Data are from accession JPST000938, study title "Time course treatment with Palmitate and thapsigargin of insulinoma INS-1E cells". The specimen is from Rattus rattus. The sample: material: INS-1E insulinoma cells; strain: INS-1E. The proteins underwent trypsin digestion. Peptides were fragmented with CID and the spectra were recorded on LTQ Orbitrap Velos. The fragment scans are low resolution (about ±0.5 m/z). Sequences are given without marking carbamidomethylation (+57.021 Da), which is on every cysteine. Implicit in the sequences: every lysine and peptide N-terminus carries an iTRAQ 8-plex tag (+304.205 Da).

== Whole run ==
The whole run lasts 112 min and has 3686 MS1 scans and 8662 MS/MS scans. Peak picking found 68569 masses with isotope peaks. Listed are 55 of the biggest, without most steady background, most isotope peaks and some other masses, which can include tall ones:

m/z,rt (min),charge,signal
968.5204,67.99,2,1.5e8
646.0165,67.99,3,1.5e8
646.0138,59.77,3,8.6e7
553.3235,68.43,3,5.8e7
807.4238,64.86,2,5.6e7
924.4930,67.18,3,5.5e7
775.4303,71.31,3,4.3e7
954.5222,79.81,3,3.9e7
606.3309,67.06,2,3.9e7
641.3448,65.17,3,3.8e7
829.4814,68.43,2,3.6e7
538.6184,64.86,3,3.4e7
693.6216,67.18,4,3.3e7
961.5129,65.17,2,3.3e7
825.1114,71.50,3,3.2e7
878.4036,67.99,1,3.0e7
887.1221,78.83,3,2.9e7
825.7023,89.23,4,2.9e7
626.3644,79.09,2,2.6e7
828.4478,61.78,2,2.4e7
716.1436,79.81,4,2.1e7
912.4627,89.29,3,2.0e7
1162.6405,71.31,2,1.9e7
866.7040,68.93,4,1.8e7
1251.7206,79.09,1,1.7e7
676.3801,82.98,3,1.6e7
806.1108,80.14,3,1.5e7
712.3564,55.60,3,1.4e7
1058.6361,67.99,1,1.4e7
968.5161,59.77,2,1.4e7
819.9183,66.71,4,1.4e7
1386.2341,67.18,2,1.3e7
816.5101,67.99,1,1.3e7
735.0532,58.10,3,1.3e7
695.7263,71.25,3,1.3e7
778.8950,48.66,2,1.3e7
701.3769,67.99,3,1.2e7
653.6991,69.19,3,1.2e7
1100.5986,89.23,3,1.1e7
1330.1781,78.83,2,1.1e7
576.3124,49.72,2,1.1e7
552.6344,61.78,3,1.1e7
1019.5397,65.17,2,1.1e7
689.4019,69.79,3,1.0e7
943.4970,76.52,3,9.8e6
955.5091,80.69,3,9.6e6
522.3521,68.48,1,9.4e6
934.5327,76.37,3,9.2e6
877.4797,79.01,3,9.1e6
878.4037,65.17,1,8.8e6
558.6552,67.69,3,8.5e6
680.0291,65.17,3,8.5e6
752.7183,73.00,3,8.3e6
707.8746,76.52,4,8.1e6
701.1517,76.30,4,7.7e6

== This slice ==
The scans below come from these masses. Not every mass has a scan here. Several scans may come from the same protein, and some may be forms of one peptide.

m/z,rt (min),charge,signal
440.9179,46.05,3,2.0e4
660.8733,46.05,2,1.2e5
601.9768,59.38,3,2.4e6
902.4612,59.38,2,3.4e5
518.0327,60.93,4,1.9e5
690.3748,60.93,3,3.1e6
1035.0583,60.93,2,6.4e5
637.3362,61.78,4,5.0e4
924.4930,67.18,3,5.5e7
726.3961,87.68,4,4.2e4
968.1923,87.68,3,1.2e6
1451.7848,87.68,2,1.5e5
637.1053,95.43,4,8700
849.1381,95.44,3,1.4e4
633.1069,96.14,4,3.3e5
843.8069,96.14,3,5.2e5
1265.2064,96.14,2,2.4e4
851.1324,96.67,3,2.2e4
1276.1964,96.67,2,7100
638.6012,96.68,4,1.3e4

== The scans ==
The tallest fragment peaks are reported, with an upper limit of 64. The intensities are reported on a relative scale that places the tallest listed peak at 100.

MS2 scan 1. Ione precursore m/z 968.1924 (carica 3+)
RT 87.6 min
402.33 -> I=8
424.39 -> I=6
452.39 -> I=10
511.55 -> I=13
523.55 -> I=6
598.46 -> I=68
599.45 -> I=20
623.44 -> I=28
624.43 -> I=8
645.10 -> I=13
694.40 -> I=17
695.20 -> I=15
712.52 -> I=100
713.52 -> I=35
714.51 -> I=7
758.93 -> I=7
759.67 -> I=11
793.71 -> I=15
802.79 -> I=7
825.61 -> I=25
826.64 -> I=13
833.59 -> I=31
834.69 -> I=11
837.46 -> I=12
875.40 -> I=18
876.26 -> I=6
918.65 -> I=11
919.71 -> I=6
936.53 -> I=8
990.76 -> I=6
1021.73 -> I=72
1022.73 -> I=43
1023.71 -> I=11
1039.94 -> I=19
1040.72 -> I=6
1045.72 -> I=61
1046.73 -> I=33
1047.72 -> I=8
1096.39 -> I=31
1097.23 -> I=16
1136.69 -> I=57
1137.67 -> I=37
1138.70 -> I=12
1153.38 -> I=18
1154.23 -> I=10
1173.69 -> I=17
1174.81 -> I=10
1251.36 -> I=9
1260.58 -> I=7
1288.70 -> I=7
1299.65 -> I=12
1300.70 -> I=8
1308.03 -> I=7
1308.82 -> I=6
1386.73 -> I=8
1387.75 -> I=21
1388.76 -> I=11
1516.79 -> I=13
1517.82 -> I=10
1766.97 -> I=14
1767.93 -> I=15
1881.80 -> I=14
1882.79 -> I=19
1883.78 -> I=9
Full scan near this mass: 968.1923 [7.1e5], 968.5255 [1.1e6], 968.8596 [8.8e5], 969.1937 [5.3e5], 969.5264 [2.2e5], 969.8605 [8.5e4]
Fragment matches:
y3 402.33
a1 424.39
b1 452.39
y9++ 511.55
b7++ 523.55
y5 598.46
y5 M+1 599.45
b3 623.44
b3 M+1 624.43
b9++ 645.10
y6 712.52
y6 M+1 713.52
b12-H2O++ 793.71
b12++ 802.79
y7 825.61
y7 M+1 826.64
b5 833.59
b5 M+1 834.69
a6 918.65
y9 1021.73
y9 M+1 1022.73
b16++ 1039.94
b7 1045.72
b7 M+1 1046.73
b17++ 1096.39
y10 1136.69
y10 M+1 1137.67
b18++ 1153.38
b8 1173.69
b8 M+1 1174.81
b20++ 1251.36
b9 1288.70
y11 1299.65
y11 M+1 1300.70
b21++ 1308.03
y12 1386.73
b10 1387.75
b10 M+1 1388.76
b11 1516.79
b11 M+1 1517.82
b13 1766.97
b13 M+1 1767.93
Candidate: FGNPLLVQDVESYDPVLNPVLNR
ID confidence: secure, 99%
Protein: Cytoplasmic dynein 1 heavy chain 1 (Dync1h1, P38650, Rattus norvegicus)

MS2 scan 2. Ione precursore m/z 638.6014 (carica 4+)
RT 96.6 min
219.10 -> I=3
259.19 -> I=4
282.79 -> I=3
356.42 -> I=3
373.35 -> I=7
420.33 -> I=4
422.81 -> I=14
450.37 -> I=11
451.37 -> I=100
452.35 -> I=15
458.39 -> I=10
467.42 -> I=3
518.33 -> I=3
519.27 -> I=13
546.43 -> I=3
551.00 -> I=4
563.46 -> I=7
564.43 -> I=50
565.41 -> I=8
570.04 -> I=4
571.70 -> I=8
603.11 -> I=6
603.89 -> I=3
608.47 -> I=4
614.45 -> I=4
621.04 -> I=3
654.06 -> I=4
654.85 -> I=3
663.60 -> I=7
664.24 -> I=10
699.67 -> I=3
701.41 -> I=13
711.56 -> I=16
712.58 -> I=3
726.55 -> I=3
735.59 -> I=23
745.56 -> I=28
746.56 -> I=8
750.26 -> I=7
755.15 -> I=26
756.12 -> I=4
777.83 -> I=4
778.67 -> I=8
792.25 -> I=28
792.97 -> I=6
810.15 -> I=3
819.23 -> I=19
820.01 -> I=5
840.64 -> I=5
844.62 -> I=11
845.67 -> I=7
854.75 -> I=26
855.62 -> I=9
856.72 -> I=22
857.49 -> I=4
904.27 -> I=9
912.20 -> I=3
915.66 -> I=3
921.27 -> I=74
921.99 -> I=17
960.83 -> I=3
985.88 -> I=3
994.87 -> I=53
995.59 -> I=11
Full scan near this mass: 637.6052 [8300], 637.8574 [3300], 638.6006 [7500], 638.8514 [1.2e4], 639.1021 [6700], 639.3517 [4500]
Fragment matches:
y2++ 282.79
b1 420.33
b5++ 422.81
y1 451.37
y1 M+1 452.35
b6++ 458.39
b2 519.27
y2-H2O 546.43
b8++ 551.00
y2 564.43
y2 M+1 565.41
b3-H2O 614.45
y3 711.56
y3 M+1 712.58
b11++ 735.59
b4 745.56
b4 M+1 746.56
y10++ 755.15
b12++ 792.25
y11++ 819.23
y4 840.64
b5 844.62
b5 M+1 845.67
y12++ 854.75
b13++ 856.72
y13++ 904.27
b6 915.66
b14++ 921.27
b15++ 994.87
Candidate: DVLLVAQGEM(+15.99)ALEEFLK plus a sodium ion in place of a proton (+21.982 Da), site not determined
ID confidence: probable, 90%
Protein: Cytoplasmic dynein 1 heavy chain 1 (Dync1h1, P38650, Rattus norvegicus)

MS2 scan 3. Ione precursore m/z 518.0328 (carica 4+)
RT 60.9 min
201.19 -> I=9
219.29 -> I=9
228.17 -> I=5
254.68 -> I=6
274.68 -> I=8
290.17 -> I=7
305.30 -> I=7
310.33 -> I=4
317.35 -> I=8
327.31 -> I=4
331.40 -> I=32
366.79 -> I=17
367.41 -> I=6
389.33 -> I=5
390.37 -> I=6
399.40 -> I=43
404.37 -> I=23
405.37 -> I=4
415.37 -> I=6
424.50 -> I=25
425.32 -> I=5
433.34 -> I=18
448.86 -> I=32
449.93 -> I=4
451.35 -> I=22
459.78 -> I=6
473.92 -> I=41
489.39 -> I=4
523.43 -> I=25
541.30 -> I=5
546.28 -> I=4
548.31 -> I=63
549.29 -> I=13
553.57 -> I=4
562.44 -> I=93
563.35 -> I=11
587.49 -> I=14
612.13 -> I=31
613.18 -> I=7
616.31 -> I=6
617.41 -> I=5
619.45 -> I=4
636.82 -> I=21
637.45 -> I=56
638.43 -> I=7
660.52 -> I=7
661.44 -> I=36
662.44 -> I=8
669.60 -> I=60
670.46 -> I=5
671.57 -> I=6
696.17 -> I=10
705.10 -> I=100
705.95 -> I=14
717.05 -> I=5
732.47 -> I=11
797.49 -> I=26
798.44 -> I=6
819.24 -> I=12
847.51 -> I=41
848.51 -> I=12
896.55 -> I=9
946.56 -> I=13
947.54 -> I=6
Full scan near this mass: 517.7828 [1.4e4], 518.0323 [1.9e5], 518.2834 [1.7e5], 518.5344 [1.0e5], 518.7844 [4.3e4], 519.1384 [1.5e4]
Fragment matches:
b3++ 331.40
b4++ 366.79
y4++ 399.40
b5++ 424.50
b1 433.34
y5++ 448.86
y1 451.35
b6++ 473.92
b7++ 523.43
b2 548.31
b2 M+1 549.29
y7++ 562.44
b8++ 587.49
y8++ 612.13
y3-H2O 619.45
b9++ 636.82
y3 637.45
y3 M+1 638.43
b3 661.44
b3 M+1 662.44
y9++ 669.60
y10-H2O++ 696.17
y10++ 705.10
b10++ 717.05
b4 732.47
y4 797.49
y4 M+1 798.44
y12++ 819.24
b5 847.51
b5 M+1 848.51
y5 896.55
b6 946.56
b6 M+1 947.54
Candidate: QDLADVVQVCEGK
ID confidence: secure, 99%
Protein: Cytoplasmic dynein 1 heavy chain 1 (Dync1h1, P38650, Rattus norvegicus)

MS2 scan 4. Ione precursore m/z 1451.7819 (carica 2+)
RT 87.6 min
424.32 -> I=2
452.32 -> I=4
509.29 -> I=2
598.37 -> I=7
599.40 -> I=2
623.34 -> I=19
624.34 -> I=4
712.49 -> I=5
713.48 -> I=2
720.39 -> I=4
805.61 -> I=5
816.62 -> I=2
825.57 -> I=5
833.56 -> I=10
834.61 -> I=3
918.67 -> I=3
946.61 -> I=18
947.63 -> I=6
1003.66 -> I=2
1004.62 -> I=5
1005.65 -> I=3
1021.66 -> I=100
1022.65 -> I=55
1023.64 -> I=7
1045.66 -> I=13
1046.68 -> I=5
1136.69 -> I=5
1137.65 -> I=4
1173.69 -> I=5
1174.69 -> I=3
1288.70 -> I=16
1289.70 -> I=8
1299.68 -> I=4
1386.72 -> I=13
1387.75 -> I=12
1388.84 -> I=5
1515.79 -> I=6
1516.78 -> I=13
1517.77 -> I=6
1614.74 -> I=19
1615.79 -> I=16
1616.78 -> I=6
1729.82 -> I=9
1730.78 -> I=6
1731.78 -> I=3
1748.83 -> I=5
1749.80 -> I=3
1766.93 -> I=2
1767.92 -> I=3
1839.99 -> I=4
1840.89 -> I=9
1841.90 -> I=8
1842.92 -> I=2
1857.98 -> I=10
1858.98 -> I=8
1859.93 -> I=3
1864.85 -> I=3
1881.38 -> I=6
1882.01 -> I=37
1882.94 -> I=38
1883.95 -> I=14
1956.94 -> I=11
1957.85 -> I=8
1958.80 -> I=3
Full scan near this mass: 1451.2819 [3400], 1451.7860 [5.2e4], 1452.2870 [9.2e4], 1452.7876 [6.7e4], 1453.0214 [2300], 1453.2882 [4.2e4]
The same neutral mass as scan 1, at another charge and at about the same time. Shared peaks include scan 1's b13, y5, y6, y7, y9, y10, y11 and y12.
Fragment matches:
a1 424.32
b1 452.32
b2 509.29
y5 598.37
y5 M+1 599.40
b3 623.34
b3 M+1 624.34
y6 712.49
y6 M+1 713.48
b4 720.39
a5 805.61
y7 825.57
b5 833.56
b5 M+1 834.61
a6 918.67
b6 946.61
b6 M+1 947.63
y9-H2O 1003.66
y9-NH3 1004.62
y9-NH3 M+1 1005.65
y9 1021.66
y9 M+1 1022.65
b7 1045.66
b7 M+1 1046.68
y10 1136.69
y10 M+1 1137.65
b8 1173.69
b8 M+1 1174.69
b9 1288.70
b9 M+1 1289.70
y11 1299.68
y12 1386.72
b10 1387.75
b10 M+1 1388.84
y13 1515.79
b11 1516.78
b11 M+1 1517.77
y14 1614.74
y14 M+1 1615.79
y15 1729.82
y15 M+1 1730.78
b13-H2O 1748.83
b13 1766.93
y16-H2O 1839.99
y16-NH3 1840.89
y16-NH3 M+1 1841.90
y16 1857.98
y16 M+1 1858.98
b14-NH3 1864.85
b14 1882.01
b14 M+1 1882.94
y17 1956.94
y17 M+1 1957.85
Candidate: FGNPLLVQDVESYDPVLNPVLNR
ID confidence: secure, 99%
Protein: Cytoplasmic dynein 1 heavy chain 1 (Dync1h1, P38650, Rattus norvegicus)

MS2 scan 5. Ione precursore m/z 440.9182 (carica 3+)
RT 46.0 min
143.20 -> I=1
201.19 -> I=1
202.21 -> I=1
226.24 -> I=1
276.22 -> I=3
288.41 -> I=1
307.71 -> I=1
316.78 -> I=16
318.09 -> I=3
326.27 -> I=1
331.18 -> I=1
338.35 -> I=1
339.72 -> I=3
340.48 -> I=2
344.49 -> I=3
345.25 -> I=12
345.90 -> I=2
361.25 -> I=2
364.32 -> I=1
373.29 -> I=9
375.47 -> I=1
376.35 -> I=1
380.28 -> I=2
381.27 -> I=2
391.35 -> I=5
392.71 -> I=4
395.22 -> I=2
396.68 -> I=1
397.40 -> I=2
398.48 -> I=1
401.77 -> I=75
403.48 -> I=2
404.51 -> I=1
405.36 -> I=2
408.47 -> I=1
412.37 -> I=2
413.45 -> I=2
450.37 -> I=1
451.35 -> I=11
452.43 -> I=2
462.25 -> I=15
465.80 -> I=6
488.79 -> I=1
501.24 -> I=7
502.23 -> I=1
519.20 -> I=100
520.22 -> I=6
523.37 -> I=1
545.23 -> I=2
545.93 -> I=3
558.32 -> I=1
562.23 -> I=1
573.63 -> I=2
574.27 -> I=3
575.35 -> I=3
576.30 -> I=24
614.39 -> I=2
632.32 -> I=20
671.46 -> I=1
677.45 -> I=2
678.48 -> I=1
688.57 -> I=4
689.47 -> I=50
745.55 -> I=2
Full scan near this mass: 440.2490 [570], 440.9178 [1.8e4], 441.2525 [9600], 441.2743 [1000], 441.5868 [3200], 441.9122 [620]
Fragment matches:
y2 276.22
y6++ 316.78
b4++ 345.25
y7++ or y3-H2O 373.29
y3 391.35
b5++ 401.77
y9++ 451.35
y4 462.25
b7++ 465.80
y5-H2O 501.24
y5-H2O M+1 502.23
y5 519.20
y5 M+1 520.22
b3 576.30
y6-H2O 614.39
y6 632.32
b4 689.47
y7 745.55
Candidate: DGVILGADTR
ID confidence: secure, 99%
Protein: Proteasome subunit beta type-10 (Psmb10, Q4KM35, Rattus norvegicus)

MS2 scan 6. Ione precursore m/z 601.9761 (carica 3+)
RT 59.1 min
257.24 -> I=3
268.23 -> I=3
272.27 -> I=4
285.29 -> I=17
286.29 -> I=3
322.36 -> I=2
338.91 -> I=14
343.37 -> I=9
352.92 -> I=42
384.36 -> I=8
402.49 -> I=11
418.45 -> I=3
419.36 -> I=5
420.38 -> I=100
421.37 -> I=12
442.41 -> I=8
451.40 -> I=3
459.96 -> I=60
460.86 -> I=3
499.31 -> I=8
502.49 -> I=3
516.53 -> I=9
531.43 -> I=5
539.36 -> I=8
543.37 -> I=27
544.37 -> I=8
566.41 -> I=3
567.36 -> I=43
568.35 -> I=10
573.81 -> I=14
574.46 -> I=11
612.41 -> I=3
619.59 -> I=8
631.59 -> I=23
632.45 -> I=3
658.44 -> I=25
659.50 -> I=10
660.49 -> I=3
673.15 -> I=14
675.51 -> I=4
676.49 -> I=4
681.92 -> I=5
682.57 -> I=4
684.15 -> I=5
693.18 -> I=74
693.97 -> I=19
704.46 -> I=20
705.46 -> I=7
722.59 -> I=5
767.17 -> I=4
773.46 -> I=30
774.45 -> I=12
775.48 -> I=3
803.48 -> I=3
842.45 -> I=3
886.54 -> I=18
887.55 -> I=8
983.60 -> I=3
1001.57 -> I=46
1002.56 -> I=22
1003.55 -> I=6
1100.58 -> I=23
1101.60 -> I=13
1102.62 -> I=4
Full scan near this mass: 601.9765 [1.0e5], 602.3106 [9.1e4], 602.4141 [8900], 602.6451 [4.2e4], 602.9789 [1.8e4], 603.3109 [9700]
Fragment matches:
y2 272.27
y3 343.37
b3++ 352.92
b4++ 402.49
b1 420.38
b1 M+1 421.37
y4 442.41
b5++ 459.96
b6++ 516.53
a2 539.36
y5 543.37
y5 M+1 544.37
b2 567.36
b2 M+1 568.35
b7++ 573.81
y11++ 619.59
b8++ 631.59
y6 658.44
y6 M+1 659.50
b9-H2O++ 673.15
a3 676.49
b9++ 681.92
y12++ 693.18
b3 704.46
b3 M+1 705.46
b11++ 767.17
y7 773.46
y7 M+1 774.45
b4 803.48
y8 886.54
y8 M+1 887.55
y9-H2O 983.60
y9 1001.57
y9 M+1 1002.56
y10 1100.58
y10 M+1 1101.60
Candidate: DFHVDLDDTVAPR
ID confidence: secure, 99%
Protein: DNA topoisomerase 2-alpha (Top2a, P41516, Rattus norvegicus)

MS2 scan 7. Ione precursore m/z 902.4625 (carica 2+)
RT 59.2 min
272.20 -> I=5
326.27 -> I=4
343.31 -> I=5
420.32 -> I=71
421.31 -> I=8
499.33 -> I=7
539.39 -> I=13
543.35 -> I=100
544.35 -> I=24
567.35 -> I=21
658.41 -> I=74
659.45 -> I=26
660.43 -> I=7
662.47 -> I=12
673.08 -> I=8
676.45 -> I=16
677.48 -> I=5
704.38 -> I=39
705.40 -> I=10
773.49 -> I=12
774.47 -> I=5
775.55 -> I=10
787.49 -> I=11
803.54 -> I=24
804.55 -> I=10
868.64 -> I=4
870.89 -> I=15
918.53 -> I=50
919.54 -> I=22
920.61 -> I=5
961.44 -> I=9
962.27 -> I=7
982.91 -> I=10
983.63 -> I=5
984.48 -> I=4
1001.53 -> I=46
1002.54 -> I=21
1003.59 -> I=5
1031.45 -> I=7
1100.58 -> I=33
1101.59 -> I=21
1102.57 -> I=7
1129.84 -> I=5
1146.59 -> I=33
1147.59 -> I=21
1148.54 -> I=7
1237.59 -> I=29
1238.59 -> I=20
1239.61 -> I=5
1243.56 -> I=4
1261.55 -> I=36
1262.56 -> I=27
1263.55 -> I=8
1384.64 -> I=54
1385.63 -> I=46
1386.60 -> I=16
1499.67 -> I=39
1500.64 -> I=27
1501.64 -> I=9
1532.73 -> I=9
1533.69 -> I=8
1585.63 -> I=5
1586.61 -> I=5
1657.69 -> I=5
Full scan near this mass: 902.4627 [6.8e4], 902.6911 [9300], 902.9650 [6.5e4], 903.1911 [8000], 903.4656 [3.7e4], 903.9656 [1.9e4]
Same neutral mass as scan 6, at another charge and at about the same time. Shared peaks include scan 6's b4, y2, y3, y5, y6, y7, y9 and y10.
Fragment matches:
y2 272.20
y3-NH3 326.27
y3 343.31
b1 420.32
b1 M+1 421.31
a2 539.39
y5 543.35
y5 M+1 544.35
b2 567.35
y6 658.41
y6 M+1 659.45
a3 676.45
b3 704.38
b3 M+1 705.40
y7 773.49
y7 M+1 774.47
a4 775.55
b4 803.54
b4 M+1 804.55
b5 918.53
b5 M+1 919.54
y9-H2O 983.63
y9 1001.53
y9 M+1 1002.54
b6 1031.45
y10 1100.58
y10 M+1 1101.59
b7 1146.59
b7 M+1 1147.59
y11 1237.59
y11 M+1 1238.59
b8-H2O 1243.56
b8 1261.55
b8 M+1 1262.56
y12 1384.64
y12 M+1 1385.63
b11 1532.73
b11 M+1 1533.69
Candidate: DFHVDLDDTVAPR
ID confidence: secure, 99%
Protein: DNA topoisomerase 2-alpha (Top2a, P41516, Rattus norvegicus)

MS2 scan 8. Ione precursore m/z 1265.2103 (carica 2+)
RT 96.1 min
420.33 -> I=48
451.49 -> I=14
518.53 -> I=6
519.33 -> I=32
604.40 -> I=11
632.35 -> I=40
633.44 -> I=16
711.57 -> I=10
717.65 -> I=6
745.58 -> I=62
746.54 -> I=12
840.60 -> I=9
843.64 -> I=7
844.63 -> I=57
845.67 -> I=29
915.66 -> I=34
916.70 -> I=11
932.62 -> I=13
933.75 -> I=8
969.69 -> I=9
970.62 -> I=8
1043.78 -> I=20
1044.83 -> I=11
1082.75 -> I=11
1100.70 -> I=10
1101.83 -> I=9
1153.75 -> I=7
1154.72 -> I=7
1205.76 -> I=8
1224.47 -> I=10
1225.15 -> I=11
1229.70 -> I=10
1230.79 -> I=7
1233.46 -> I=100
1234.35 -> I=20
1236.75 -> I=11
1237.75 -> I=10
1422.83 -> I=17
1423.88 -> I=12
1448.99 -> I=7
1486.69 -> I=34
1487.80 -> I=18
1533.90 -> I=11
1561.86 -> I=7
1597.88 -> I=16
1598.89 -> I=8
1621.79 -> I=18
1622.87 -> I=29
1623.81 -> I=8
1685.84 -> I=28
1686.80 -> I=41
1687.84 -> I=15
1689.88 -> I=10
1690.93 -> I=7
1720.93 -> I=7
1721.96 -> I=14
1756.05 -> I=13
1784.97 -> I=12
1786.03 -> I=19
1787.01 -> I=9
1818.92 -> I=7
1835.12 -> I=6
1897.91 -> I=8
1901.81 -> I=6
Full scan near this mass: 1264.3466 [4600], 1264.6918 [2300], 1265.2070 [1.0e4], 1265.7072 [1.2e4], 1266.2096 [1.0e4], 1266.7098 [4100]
Against scan 2, this peptide measures about 21.97 Da lighter. Shared peaks include that scan's b1, b2, b4, b5, b6, y1, y3 and y4. Shifted by that mass, divided by the ion's charge: scan 2's y12++ to 843.64.
Fragment matches:
b1 420.33
y1 451.49
b2 519.33
a3 604.40
b3 632.35
b3 M+1 633.44
y3 711.57
a4 717.65
b4 745.58
b4 M+1 746.54
y4 840.60
y12++ 843.64
b5 844.63
b5 M+1 845.67
b6 915.66
b6 M+1 916.70
y5 969.69
b7 1043.78
b7 M+1 1044.83
y6 1082.75
b8 1100.70
y7 1153.75
b9 1229.70
b9 M+1 1230.79
y10 1486.69
y10 M+1 1487.80
y11-NH3 1597.88
y11-NH3 M+1 1598.89
y12 1685.84
b13 1689.88
b13 M+1 1690.93
y13 1784.97
b14 1818.92
y14 1897.91
Candidate: DVLLVAQGEM(+15.99)ALEEFLK
ID confidence: secure, 99%
Protein: Cytoplasmic dynein 1 heavy chain 1 (Dync1h1, P38650, Rattus norvegicus)

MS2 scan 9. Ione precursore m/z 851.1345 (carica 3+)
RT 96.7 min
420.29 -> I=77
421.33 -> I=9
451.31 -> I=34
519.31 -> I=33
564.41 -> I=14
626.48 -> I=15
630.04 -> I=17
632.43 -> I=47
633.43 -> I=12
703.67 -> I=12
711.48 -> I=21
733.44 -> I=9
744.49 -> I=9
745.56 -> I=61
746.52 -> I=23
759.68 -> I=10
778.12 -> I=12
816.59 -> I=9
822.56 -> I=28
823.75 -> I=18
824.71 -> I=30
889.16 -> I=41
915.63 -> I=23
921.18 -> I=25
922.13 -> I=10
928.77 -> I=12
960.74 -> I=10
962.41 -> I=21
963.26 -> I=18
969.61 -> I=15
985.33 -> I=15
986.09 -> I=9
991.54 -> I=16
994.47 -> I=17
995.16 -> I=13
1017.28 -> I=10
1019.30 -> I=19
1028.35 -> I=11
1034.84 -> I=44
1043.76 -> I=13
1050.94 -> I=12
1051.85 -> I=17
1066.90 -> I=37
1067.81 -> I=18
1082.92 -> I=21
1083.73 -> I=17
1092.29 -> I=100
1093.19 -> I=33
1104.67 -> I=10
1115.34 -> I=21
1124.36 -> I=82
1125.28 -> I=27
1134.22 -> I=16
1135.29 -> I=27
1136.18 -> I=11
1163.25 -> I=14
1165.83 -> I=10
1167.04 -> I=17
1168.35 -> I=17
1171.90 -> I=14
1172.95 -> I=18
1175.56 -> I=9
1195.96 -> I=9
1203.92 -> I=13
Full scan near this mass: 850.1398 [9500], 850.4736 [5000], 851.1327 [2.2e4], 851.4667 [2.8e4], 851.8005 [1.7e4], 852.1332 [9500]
Fragment matches: nothing assigned
Candidate: unknown

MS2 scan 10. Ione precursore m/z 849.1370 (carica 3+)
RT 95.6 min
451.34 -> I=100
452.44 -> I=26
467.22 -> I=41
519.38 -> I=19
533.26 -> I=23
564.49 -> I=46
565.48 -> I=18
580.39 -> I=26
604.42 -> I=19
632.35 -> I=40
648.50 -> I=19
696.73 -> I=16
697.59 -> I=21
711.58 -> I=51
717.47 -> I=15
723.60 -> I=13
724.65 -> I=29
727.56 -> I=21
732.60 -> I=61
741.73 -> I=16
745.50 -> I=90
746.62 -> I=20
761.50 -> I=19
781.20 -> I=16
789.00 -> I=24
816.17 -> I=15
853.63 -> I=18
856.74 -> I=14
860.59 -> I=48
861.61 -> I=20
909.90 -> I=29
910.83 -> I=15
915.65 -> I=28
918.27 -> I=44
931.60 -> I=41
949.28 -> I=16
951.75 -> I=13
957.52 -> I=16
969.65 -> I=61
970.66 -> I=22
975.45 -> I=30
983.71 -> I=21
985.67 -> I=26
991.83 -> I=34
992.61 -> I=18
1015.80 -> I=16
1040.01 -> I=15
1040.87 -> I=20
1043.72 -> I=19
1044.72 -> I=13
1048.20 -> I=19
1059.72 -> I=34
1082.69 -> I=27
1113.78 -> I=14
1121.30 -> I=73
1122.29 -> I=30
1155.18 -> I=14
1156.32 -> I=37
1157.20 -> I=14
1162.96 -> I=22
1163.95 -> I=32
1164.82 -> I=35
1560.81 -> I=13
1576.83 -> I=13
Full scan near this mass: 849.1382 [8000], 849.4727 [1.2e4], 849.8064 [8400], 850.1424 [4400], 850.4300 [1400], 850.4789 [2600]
Relative to scan 8, the neutral mass is about 15.98 Da heavier. Recurring here: that scan's b3, b4, b6, b7, y1, y3, y5 and y6.
Fragment matches:
y1 451.34
y1 M+1 452.44
b2 519.38
y2 564.49
y2 M+1 565.48
a3 604.42
b3 632.35
y3 711.58
y9++ or b11-H2O++ 723.60
b4-H2O 727.56
b11++ 732.60
b4 745.50
b4 M+1 746.62
b12++ 789.00
y11++ 816.17
b13++ 853.63
b6 915.65
b14++ 918.27
y14++ 957.52
y5 969.65
y5 M+1 970.66
b15++ 991.83
b7 1043.72
b7 M+1 1044.72
b16++ 1048.20
y6 1082.69
b12 1576.83
Candidate: DVLLVAQGEM(+31.99)ALEEFLK
ID confidence: probable, 85%
Other candidates: none of these (outside chance, 15%)
Protein: Cytoplasmic dynein 1 heavy chain 1 (Dync1h1, P38650, Rattus norvegicus)

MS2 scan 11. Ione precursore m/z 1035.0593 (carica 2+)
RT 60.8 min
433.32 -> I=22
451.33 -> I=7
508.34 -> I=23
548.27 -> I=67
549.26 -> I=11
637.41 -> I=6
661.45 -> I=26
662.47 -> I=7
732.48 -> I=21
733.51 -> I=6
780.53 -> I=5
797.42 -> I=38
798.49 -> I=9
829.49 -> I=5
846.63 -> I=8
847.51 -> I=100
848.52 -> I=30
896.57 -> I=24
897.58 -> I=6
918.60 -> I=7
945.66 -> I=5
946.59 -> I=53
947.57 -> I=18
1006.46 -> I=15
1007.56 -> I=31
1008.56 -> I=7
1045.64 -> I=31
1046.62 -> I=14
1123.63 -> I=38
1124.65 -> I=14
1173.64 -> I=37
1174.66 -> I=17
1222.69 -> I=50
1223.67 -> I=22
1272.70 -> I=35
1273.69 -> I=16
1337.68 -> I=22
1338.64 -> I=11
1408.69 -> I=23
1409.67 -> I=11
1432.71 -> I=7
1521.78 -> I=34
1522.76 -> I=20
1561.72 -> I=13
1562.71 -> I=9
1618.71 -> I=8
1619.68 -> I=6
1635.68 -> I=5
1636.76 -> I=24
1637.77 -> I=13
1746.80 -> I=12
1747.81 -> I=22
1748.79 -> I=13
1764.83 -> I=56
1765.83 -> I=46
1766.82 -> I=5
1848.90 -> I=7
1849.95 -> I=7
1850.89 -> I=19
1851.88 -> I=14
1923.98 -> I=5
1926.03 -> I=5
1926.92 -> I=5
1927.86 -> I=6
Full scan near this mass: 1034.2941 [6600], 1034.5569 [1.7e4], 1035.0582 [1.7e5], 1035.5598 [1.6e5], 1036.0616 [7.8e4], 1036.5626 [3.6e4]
Same neutral mass as scan 3, in a different charge state and at about the same time. The peaks in common include that scan's b3, b4, b5, b6, y1, y3, y4 and y5.
Fragment matches:
b1 433.32
y1 451.33
y2 508.34
b2 548.27
b2 M+1 549.26
y3 637.41
b3 661.45
b3 M+1 662.47
b4 732.48
b4 M+1 733.51
y4-NH3 780.53
y4 797.42
y4 M+1 798.49
b5-H2O 829.49
b5 847.51
b5 M+1 848.52
y5 896.57
y5 M+1 897.58
a6 918.60
b6 946.59
b6 M+1 947.57
y6-H2O 1006.46
y6-NH3 1007.56
y6-NH3 M+1 1008.56
b7 1045.64
b7 M+1 1046.62
y7 1123.63
y7 M+1 1124.65
b8 1173.64
b8 M+1 1174.66
y8 1222.69
y8 M+1 1223.67
b9 1272.70
b9 M+1 1273.69
y9 1337.68
y9 M+1 1338.64
y10 1408.69
y10 M+1 1409.67
b10 1432.71
y11 1521.78
y11 M+1 1522.76
b11 1561.72
b11 M+1 1562.71
y12 1636.76
y12 M+1 1637.77
Candidate: QDLADVVQVCEGK
ID confidence: secure, 99%
Protein: Cytoplasmic dynein 1 heavy chain 1 (Dync1h1, P38650, Rattus norvegicus)

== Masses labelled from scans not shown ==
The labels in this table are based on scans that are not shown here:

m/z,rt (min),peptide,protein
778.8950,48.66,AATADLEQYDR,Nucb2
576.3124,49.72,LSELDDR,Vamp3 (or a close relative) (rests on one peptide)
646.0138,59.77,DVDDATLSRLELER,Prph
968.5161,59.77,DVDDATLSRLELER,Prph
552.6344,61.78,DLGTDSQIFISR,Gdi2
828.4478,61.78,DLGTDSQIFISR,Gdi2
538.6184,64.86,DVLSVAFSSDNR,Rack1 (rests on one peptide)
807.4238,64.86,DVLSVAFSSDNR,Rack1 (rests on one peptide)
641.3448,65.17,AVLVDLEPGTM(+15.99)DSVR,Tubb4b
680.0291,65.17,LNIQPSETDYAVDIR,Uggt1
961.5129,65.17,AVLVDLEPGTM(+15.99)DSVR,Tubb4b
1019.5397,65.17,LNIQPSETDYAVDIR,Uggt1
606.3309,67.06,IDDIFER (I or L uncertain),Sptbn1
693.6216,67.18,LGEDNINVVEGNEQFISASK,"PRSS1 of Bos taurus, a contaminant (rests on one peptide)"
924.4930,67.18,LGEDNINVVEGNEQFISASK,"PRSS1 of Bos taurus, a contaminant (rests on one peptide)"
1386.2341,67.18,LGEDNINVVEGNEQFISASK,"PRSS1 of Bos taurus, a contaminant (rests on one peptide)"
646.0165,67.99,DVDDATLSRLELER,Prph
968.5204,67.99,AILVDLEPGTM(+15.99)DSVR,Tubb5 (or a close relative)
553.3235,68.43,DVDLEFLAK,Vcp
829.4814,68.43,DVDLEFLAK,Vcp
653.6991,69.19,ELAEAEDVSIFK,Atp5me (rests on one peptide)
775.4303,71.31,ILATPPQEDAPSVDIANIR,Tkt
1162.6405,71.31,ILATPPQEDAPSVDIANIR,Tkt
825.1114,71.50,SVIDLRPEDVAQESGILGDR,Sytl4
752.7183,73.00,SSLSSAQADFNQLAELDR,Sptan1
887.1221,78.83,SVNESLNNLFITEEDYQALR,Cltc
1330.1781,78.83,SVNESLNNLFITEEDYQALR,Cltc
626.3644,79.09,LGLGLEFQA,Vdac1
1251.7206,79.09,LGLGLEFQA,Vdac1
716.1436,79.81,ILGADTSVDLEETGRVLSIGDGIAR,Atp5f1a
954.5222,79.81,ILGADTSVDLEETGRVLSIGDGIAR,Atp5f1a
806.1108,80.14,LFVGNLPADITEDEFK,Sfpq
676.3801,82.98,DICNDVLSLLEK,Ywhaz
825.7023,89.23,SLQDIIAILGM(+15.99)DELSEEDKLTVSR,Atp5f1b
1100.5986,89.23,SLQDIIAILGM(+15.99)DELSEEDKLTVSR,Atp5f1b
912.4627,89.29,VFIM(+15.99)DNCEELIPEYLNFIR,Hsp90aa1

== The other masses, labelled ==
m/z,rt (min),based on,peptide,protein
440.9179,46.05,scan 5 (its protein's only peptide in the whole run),DGVILGADTR,Psmb10 (rests on one peptide)
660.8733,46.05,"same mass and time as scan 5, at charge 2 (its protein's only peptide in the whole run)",DGVILGADTR,Psmb10 (rests on one peptide)
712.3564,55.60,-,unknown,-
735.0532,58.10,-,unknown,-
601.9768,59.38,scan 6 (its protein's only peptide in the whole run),DFHVDLDDTVAPR,Top2a (rests on one peptide)
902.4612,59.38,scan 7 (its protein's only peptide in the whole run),DFHVDLDDTVAPR,Top2a (rests on one peptide)
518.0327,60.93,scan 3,QDLADVVQVCEGK,Dync1h1
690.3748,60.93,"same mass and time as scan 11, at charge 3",QDLADVVQVCEGK,Dync1h1
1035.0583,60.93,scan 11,QDLADVVQVCEGK,Dync1h1
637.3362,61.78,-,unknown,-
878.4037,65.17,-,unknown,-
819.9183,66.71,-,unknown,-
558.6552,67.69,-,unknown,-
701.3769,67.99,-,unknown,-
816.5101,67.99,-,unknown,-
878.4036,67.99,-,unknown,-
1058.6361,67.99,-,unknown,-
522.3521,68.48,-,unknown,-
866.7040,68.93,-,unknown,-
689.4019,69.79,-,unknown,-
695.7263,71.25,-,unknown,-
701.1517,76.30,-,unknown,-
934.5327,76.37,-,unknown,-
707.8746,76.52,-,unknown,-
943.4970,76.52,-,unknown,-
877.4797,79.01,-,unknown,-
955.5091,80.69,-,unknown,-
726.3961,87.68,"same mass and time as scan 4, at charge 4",FGNPLLVQDVESYDPVLNPVLNR,Dync1h1
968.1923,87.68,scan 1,FGNPLLVQDVESYDPVLNPVLNR,Dync1h1
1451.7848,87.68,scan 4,FGNPLLVQDVESYDPVLNPVLNR,Dync1h1
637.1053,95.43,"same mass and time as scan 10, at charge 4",DVLLVAQGEM(+31.99)ALEEFLK,Dync1h1
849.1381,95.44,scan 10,DVLLVAQGEM(+31.99)ALEEFLK,Dync1h1
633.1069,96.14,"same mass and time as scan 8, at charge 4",DVLLVAQGEM(+15.99)ALEEFLK,Dync1h1
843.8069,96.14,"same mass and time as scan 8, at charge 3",DVLLVAQGEM(+15.99)ALEEFLK,Dync1h1
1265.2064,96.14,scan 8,DVLLVAQGEM(+15.99)ALEEFLK,Dync1h1
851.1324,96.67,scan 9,unknown,-
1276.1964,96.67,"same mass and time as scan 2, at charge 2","DVLLVAQGEM(+15.99)ALEEFLK and a sodium ion in place of a proton (+21.982 Da), position not fixed by the fragments",Dync1h1
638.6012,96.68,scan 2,"DVLLVAQGEM(+15.99)ALEEFLK plus a sodium ion in place of a proton (+21.982 Da), site not determined",Dync1h1

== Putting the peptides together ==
- Scans 1, 2, 3, 4, 8, 10 and 11: 3 peptides of Cytoplasmic dynein 1 heavy chain 1 (Dync1h1, P38650, Rattus norvegicus). These scans cover residues 1446-1462, 3627-3649 and 4427-4439 of its 4644 residues.